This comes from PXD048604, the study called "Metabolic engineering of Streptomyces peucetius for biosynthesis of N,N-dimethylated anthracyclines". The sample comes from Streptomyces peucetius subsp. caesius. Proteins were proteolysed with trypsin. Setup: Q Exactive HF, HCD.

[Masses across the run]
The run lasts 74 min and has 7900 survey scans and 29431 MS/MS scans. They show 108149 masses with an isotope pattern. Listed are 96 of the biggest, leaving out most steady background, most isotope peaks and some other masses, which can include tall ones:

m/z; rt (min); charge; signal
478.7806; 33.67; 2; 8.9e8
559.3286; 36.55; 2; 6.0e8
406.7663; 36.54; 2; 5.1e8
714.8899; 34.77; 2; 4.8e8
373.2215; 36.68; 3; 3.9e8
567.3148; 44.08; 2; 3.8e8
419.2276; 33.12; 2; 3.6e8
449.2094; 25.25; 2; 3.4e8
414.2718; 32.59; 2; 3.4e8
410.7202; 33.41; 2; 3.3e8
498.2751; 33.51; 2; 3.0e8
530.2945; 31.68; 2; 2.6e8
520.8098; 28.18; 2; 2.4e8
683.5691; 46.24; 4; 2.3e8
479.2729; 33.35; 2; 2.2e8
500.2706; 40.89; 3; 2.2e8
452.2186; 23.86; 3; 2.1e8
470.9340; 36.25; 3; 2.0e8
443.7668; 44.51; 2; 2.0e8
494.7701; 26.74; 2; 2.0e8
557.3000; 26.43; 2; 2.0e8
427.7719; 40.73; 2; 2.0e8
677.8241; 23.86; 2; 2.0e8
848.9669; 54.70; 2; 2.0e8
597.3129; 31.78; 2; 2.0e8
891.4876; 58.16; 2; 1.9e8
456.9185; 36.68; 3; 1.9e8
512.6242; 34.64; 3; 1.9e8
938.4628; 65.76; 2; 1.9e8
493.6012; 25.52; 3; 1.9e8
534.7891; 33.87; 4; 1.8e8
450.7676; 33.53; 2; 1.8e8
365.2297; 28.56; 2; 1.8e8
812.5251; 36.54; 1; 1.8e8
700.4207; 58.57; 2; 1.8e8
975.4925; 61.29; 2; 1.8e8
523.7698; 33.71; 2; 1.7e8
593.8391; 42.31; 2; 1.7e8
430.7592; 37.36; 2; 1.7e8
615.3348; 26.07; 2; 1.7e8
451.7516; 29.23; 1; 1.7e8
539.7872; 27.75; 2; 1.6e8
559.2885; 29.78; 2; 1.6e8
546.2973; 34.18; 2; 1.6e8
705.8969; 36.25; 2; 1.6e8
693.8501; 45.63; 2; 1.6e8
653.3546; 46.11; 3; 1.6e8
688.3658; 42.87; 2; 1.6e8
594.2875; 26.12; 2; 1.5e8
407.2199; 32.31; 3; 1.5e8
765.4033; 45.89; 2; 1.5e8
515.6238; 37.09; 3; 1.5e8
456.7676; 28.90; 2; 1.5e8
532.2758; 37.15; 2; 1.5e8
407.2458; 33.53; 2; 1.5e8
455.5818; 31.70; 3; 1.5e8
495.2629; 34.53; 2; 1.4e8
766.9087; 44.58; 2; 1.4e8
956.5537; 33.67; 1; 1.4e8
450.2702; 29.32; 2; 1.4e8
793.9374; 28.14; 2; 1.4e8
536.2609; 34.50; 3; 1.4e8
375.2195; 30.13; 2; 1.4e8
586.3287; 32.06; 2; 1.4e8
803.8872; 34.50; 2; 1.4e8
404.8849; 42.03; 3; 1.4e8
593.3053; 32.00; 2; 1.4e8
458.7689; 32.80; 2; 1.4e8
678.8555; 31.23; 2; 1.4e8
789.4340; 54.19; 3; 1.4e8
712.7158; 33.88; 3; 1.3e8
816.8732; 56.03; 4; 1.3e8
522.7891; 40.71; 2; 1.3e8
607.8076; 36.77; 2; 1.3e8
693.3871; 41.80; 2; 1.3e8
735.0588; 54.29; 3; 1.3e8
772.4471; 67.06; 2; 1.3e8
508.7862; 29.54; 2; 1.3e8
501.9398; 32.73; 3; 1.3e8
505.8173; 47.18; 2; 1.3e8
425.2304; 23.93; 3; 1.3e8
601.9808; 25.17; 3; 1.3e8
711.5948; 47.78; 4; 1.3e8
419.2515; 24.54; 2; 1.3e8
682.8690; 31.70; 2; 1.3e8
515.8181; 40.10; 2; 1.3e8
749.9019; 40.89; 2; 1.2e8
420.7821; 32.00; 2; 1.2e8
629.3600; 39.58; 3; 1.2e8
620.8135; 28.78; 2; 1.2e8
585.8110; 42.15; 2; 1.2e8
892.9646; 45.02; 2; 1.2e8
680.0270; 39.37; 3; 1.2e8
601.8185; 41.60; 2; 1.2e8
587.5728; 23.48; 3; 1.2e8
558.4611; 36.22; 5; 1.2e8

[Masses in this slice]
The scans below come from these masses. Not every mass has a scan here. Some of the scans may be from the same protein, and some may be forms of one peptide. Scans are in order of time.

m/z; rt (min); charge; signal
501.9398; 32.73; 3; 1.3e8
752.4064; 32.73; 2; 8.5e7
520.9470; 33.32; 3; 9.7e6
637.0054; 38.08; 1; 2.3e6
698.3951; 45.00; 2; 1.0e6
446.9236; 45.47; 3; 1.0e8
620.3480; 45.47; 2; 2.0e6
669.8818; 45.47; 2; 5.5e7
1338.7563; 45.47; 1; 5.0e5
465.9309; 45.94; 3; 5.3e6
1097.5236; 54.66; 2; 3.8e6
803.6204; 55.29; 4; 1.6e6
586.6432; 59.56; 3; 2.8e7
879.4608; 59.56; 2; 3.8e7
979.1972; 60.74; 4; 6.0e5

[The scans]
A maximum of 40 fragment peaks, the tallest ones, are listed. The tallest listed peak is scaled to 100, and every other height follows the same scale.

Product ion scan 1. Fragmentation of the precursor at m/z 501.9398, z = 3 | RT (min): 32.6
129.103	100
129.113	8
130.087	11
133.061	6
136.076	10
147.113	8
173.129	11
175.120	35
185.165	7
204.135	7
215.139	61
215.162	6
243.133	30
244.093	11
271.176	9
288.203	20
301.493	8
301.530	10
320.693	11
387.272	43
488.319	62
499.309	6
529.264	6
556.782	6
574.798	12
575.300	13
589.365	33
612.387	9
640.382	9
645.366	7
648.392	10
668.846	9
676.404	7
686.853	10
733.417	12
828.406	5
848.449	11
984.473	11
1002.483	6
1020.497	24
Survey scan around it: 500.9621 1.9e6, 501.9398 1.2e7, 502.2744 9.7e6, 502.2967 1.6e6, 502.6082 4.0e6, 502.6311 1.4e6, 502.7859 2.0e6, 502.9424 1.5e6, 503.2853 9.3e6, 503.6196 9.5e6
Call: IELKGDDGSTTVLR
ID confidence: 99%
Source protein: Isocitrate dehydrogenase [NADP] (OGH68_02870, A0ABY6I0M4)
Annotated peaks:
488.319: y4
215.139: a2
387.272: y3
175.120: y1
589.365: y5
243.133: b2
1020.497: y10
288.203: y2
575.300: y11^2+ isotope
733.417: y7
574.798: y11^2+
848.449: y8
686.853: y13-18^2+
271.176: b5^2+
129.113: imm(R)
676.404: y6
1002.483: y10-18
828.406: b8

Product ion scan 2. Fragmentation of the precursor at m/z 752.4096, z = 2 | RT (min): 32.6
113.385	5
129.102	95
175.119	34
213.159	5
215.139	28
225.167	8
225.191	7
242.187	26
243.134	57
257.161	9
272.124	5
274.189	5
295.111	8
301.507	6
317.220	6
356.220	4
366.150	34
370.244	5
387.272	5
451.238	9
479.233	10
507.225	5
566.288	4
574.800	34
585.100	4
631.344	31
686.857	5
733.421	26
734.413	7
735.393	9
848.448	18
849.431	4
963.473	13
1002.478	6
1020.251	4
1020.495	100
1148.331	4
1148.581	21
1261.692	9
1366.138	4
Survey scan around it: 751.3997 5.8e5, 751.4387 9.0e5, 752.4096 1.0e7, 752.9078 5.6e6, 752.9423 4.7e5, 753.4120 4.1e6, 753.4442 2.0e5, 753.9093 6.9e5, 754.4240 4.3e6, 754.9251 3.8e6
The same neutral mass as scan 1, in a different charge state and at about the same time. Recurring here: that scan's b2, y1, y3, y7, y8, y10 and y11^2+.
Call: IELKGDDGSTTVLR
ID confidence: 98%
Source protein: Isocitrate dehydrogenase [NADP] (OGH68_02870, A0ABY6I0M4)
Annotated peaks:
1020.495: y10
243.134: b2
175.119: y1
574.800: y11^2+
631.344: y12^2+
215.139: a2
242.187: int LK
733.421: y7
1148.581: y11
848.448: y8
963.473: y9
1002.478: y10-18
387.272: y3
686.857: y13-18^2+
370.244: y3-17
213.159: int VL
566.288: y11-17^2+
356.220: b3

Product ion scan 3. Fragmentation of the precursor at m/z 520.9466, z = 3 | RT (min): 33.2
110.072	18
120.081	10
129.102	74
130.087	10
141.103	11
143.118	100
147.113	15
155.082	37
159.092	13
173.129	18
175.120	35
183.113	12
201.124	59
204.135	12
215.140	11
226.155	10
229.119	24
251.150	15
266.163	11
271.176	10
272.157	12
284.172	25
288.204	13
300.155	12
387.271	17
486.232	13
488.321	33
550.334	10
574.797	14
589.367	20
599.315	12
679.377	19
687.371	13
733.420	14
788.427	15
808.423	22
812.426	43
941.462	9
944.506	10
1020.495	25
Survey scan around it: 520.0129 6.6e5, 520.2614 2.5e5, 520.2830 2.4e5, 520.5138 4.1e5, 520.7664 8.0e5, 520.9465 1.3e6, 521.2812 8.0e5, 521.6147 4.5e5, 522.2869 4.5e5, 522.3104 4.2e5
Against scan 2, the neutral mass is about 57.01 Da heavier. The peaks in common include that scan's y1, y3, y7, y10 and y11^2+. Moved by the same mass: that scan's b2 to 300.155.
Call: (cam)-IELKGDDGSTTVLR
ID confidence: 70%
Also possible: something unlisted - 30%
Source protein: Isocitrate dehydrogenase [NADP] (OGH68_02870, A0ABY6I0M4), if the peptide is right
Annotated peaks:
143.118: a1
175.120: y1
488.321: y4
1020.495: y10
589.367: y5
387.271: y3
574.797: y11^2+
733.420: y7
288.204: y2
272.157: a2
300.155: b2
271.176: b4^2+

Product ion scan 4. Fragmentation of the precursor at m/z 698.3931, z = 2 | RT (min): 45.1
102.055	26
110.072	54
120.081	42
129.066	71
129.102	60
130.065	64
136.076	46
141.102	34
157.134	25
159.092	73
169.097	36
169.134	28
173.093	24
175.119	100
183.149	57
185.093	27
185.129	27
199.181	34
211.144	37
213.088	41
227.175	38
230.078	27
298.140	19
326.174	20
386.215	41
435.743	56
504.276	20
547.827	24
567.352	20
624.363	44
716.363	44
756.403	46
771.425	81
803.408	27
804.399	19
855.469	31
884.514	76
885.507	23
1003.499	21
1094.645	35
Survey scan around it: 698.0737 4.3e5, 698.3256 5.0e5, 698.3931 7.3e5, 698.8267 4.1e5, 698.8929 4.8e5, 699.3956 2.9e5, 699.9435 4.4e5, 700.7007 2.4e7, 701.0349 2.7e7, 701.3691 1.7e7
Call: VSDPIIFGH(cam)VVR
ID confidence: 35%
Also possible: something unlisted - 65%
Source protein: Isocitrate dehydrogenase [NADP] (OGH68_02870, A0ABY6I0M4), if the peptide is right
Annotated peaks:
175.119: y1
771.425: y6
884.514: y7
110.072: imm(H)
624.363: y5
120.081: imm(F)
386.215: y6^2+
169.097: b2-18
1094.645: y9
547.827: y9^2+

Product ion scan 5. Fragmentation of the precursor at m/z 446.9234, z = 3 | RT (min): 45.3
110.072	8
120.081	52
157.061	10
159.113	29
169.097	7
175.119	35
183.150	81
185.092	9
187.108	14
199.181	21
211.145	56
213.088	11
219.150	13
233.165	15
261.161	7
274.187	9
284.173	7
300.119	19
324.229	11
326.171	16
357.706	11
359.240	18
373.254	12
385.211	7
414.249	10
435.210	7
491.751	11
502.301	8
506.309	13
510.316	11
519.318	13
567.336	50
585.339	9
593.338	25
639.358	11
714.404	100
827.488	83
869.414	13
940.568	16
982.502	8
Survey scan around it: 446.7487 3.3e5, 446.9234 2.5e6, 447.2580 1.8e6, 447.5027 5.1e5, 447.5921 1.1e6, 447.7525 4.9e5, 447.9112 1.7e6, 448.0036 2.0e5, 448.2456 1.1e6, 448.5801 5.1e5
Call: VSDPIIFGHVVR
ID confidence: 99%
Source protein: Isocitrate dehydrogenase [NADP] (OGH68_02870, A0ABY6I0M4)
Annotated peaks:
714.404: y6
827.488: y7
183.150: int PI-28
211.145: int PI
120.081: imm(F)
567.336: y5
175.119: y1
159.113: a2
300.119: int SDP
326.171: int DPI
940.568: y8
233.165: int IF-28
187.108: b2
519.318: y9^2+
373.254: y3
357.706: y6^2+
213.088: int DP
510.316: y4
324.229: int PII
414.249: y7^2+
274.187: y2
185.092: int DP-28
110.072: imm(H)
169.097: b2-18
261.161: int IF
284.173: y5^2+

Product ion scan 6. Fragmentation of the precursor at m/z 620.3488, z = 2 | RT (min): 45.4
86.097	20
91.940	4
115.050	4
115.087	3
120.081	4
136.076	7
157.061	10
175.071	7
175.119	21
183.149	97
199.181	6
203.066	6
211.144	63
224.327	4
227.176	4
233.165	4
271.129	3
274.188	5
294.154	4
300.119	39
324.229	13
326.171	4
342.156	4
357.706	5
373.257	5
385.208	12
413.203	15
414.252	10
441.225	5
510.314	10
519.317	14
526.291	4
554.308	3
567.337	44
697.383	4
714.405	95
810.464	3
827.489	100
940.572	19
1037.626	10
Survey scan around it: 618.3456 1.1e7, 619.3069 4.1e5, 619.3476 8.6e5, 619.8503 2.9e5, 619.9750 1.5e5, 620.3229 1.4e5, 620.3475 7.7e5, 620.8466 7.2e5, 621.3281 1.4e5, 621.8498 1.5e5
Against scan 5, the neutral mass is about 99.07 Da lighter. The two peak together, so the shorter may have broken off the longer in the ion source. The peaks in common include scan 5's y4, y5, y6, y6^2+, y7, y7^2+, y8 and y9^2+.
Call: SDPIIFGHVVR
ID confidence: 99%
Source protein: Isocitrate dehydrogenase [NADP] (OGH68_02870, A0ABY6I0M4)
Annotated peaks:
827.489: y7
183.149: int PI-28
714.405: y6
211.144: int PI
567.337: y5
300.119: b3
175.119: y1
86.097: imm(L/I)
940.572: y8
413.203: b4
519.317: y9^2+
324.229: int PII
385.208: a4
1037.626: y9
510.314: y4
414.252: y7^2+
175.071: a2
203.066: b2
199.181: int II-28
274.188: y2
357.706: y6^2+
373.257: y3
441.225: int FGHV
526.291: b5
342.156: int FGH
120.081: imm(F)
294.154: int GHV
697.383: y6-17
326.171: int DPI
227.176: int II
810.464: y7-17

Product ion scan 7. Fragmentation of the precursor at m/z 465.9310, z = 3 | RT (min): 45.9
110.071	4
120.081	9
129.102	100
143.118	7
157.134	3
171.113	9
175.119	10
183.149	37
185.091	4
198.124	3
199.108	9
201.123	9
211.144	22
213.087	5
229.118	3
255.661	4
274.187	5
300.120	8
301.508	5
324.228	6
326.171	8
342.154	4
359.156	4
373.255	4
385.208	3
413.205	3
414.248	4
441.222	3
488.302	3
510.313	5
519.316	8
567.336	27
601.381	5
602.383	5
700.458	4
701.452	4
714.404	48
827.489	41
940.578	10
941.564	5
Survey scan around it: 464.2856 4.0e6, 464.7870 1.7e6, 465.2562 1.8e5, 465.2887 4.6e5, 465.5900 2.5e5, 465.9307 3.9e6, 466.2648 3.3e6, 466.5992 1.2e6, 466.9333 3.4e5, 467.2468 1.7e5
Relative to scan 5, the neutral mass is about 57.02 Da heavier. Recurring here: scan 5's y3, y4, y5, y6, y7, y7^2+, y8 and y9^2+.
Call: (cam)-VSDPIIFGHVVR
ID confidence: 65%
Also possible: VSD(cam)PIIFGHVVR - 5%; something unlisted - 30%
Too few site-determining ions to place the modification firmly.
Source protein: Isocitrate dehydrogenase [NADP] (OGH68_02870, A0ABY6I0M4), if the peptide is right
Annotated peaks under the best match:
129.102: a1
714.404: y6
827.489: y7
183.149: int PI-28
567.336: y5
211.144: int PI
940.578: y8
175.119: y1
120.081: imm(F)
300.120: int SDP
326.171: int DPI
519.316: y9^2+
324.228: int PII
510.313: y4
213.087: int DP
274.187: y2
255.661: y4^2+
414.248: y7^2+
110.071: imm(H)
373.255: y3
359.156: b3
185.091: int DP-28
342.154: int FGH
413.205: int SDPI
441.222: int FGHV

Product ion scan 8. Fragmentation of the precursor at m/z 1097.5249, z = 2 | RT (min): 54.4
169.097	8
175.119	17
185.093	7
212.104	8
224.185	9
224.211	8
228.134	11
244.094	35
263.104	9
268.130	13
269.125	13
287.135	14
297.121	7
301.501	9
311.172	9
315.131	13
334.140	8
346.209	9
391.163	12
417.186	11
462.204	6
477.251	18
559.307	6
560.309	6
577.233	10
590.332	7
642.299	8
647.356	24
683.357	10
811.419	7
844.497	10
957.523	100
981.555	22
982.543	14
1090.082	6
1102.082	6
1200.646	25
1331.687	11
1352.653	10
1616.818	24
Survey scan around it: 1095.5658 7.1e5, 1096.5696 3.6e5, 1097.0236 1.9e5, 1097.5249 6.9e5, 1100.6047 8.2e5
Call: AN(deam)GAFDPSTMGSVPNVGLMAQK picked at isotope +1
ID confidence: 90%
Source protein: Isocitrate dehydrogenase [NADP] (OGH68_02870, A0ABY6I0M4)
Annotated peaks:
957.523: y9
244.094: b3
1200.646: y12
1616.818: y16
647.356: y6
477.251: y4
287.135: a4
315.131: b4
391.163: int N(deam)GAF
1331.687: y13
577.233: b6
311.172: int VPN
263.104: int FD
346.209: y3
334.140: int AFD
212.104: int PN
297.121: b4-18
185.093: int PS
590.332: y5
462.204: b5

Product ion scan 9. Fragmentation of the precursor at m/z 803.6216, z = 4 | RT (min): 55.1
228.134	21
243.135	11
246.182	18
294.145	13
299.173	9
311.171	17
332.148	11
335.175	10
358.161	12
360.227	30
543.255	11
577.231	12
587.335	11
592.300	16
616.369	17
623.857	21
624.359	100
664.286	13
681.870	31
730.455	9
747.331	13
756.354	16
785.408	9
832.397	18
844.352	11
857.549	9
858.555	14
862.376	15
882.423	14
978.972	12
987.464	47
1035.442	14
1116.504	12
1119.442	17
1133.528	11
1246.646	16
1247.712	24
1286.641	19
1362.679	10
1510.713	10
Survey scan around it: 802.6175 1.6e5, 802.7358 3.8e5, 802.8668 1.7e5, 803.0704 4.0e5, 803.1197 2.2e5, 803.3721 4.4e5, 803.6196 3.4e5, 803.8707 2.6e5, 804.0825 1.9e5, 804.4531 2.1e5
Call: AN(deam)GAFDPSTMGSVPNVGLMAQKAEEYGSHDK picked at isotope +2
ID confidence: 60%
Also possible: something unlisted - 40%
Source protein: Isocitrate dehydrogenase [NADP] (OGH68_02870, A0ABY6I0M4), if the peptide is right
Annotated peaks:
987.464: y18^2+
832.397: y15^2+
311.171: int VPN
1119.442: b12-18
1035.442: y9
747.331: y13^2+
577.231: b6
978.972: y18-17^2+
844.352: b9-18
543.255: y5

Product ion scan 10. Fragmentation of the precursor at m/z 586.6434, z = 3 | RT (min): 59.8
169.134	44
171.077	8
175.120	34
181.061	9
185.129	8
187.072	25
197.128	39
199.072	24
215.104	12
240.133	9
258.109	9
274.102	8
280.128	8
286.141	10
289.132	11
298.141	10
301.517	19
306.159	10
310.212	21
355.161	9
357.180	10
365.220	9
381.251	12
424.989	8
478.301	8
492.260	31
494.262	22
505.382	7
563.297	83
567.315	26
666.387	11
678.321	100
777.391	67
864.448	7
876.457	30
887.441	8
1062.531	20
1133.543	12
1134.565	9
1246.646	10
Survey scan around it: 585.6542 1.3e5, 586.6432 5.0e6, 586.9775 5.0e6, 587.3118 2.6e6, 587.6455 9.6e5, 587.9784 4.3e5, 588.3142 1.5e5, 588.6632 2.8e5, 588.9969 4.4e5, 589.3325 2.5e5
Call: ESVPVLAGEVVDASVMR
ID confidence: 99%
Source protein: Isocitrate dehydrogenase [NADP] (OGH68_02870, A0ABY6I0M4)
Annotated peaks:
678.321: y6
563.297: y5
777.391: y7
169.134: int VP-28
197.128: int VP
175.120: y1
492.260: y4
876.457: y8
567.315: int PVLAGE
187.072: int GE
199.072: b2-18
494.262: b5-18
310.212: int PVL
1062.531: y10
381.251: int PVLA
215.104: int VD
289.132: y2-17
298.141: b3-18
1246.646: y12
306.159: y2
286.141: int GEV
258.109: int AGE
274.102: int DAS
185.129: int LA
864.448: b9-18

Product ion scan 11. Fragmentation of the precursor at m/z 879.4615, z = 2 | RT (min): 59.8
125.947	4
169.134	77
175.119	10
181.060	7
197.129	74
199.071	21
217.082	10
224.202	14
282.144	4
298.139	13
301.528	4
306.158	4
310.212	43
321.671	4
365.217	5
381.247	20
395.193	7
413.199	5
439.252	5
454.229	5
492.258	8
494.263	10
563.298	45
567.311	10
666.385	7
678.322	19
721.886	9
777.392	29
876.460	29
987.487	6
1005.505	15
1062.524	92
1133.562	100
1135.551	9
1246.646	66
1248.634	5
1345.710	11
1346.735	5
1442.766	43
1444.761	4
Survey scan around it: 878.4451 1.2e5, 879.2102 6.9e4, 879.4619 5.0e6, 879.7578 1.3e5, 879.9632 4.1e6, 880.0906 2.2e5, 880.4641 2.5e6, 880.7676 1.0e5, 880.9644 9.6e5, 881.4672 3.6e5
Same neutral mass as scan 10, in a different charge state and at about the same time. The peaks in common include that scan's y2, y4, y5, y6, y7, y8, y10 and y12.
Call: ESVPVLAGEVVDASVMR
ID confidence: 99%
Source protein: Isocitrate dehydrogenase [NADP] (OGH68_02870, A0ABY6I0M4)
Annotated peaks:
1133.562: y11
1062.524: y10
169.134: int VP-28
197.129: int VP
1246.646: y12
563.298: y5
310.212: int PVL
1442.766: y14
876.460: y8
777.392: y7
199.071: b2-18
381.247: int PVLA
678.322: y6
1005.505: y9
298.139: b3-18
1345.710: y13
175.119: y1
217.082: b2
494.263: b5-18
567.311: int PVLAGE
721.886: y14^2+
492.258: y4
395.193: b4-18
987.487: y9-18
413.199: b4
1248.634: b13-18
306.158: y2

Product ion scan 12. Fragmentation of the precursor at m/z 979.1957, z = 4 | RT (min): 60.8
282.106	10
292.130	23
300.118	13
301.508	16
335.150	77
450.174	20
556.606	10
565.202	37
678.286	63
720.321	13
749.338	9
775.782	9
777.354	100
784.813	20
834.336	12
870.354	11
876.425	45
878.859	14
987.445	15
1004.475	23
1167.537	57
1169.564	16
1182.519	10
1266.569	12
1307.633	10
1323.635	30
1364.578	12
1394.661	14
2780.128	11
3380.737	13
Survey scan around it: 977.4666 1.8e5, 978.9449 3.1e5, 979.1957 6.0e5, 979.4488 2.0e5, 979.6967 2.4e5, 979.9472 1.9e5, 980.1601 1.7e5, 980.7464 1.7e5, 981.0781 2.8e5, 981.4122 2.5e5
Call: TSGHM(ox)WGPDGQEADTVAVLPDSSYAGVYQVVIDDC(cam)R picked at isotope +2
ID confidence: 90%
Source protein: Isocitrate dehydrogenase [NADP] (OGH68_02870, A0ABY6I0M4)
Annotated peaks:
777.354: y6
335.150: y2
678.286: y5
1167.537: y9
876.425: y7
565.202: y4
1323.635: y11
1004.475: y8
292.130: int YQ
784.813: b15-18^2+
450.174: y3
987.445: y8-17
1394.661: y12
878.859: b17^2+
300.118: int PDS
834.336: b16-18^2+
1364.578: b27-17^2+
870.354: b8
282.106: int PDS-18

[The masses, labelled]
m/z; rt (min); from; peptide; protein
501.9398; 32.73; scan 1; IELKGDDGSTTVLR; Isocitrate dehydrogenase [NADP] (A0ABY6I0M4)
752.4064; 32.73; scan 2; IELKGDDGSTTVLR; Isocitrate dehydrogenase [NADP] (A0ABY6I0M4)
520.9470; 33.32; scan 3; (cam)-IELKGDDGSTTVLR (uncertain); Isocitrate dehydrogenase [NADP] (A0ABY6I0M4), if the peptide is right
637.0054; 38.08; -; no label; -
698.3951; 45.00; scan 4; VSDPIIFGH(cam)VVR (only a guess); Isocitrate dehydrogenase [NADP] (A0ABY6I0M4), if the peptide is right
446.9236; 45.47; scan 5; VSDPIIFGHVVR; Isocitrate dehydrogenase [NADP] (A0ABY6I0M4)
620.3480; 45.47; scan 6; SDPIIFGHVVR; Isocitrate dehydrogenase [NADP] (A0ABY6I0M4)
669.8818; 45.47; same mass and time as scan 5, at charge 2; VSDPIIFGHVVR; Isocitrate dehydrogenase [NADP] (A0ABY6I0M4)
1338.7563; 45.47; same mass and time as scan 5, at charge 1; VSDPIIFGHVVR; Isocitrate dehydrogenase [NADP] (A0ABY6I0M4)
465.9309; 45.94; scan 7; (cam)-VSDPIIFGHVVR (uncertain); Isocitrate dehydrogenase [NADP] (A0ABY6I0M4), if the peptide is right
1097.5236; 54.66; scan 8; AN(deam)GAFDPSTMGSVPNVGLMAQK picked at isotope +1; Isocitrate dehydrogenase [NADP] (A0ABY6I0M4)
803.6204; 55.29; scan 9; AN(deam)GAFDPSTMGSVPNVGLMAQKAEEYGSHDK picked at isotope +2 (uncertain); Isocitrate dehydrogenase [NADP] (A0ABY6I0M4), if the peptide is right
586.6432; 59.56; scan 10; ESVPVLAGEVVDASVMR; Isocitrate dehydrogenase [NADP] (A0ABY6I0M4)
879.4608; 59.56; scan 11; ESVPVLAGEVVDASVMR; Isocitrate dehydrogenase [NADP] (A0ABY6I0M4)
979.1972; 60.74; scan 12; TSGHM(ox)WGPDGQEADTVAVLPDSSYAGVYQVVIDDC(cam)R picked at isotope +2; Isocitrate dehydrogenase [NADP] (A0ABY6I0M4)

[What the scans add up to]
- Scans 1, 2, 5, 6, 8, 10, 11 and 12: 6 peptides of Isocitrate dehydrogenase [NADP] (OGH68_02870, A0ABY6I0M4). These scans cover residues 198-228, 261-272 and 357-414 of its 739 residues. Scans 3, 4, 7 and 9 may belong here too.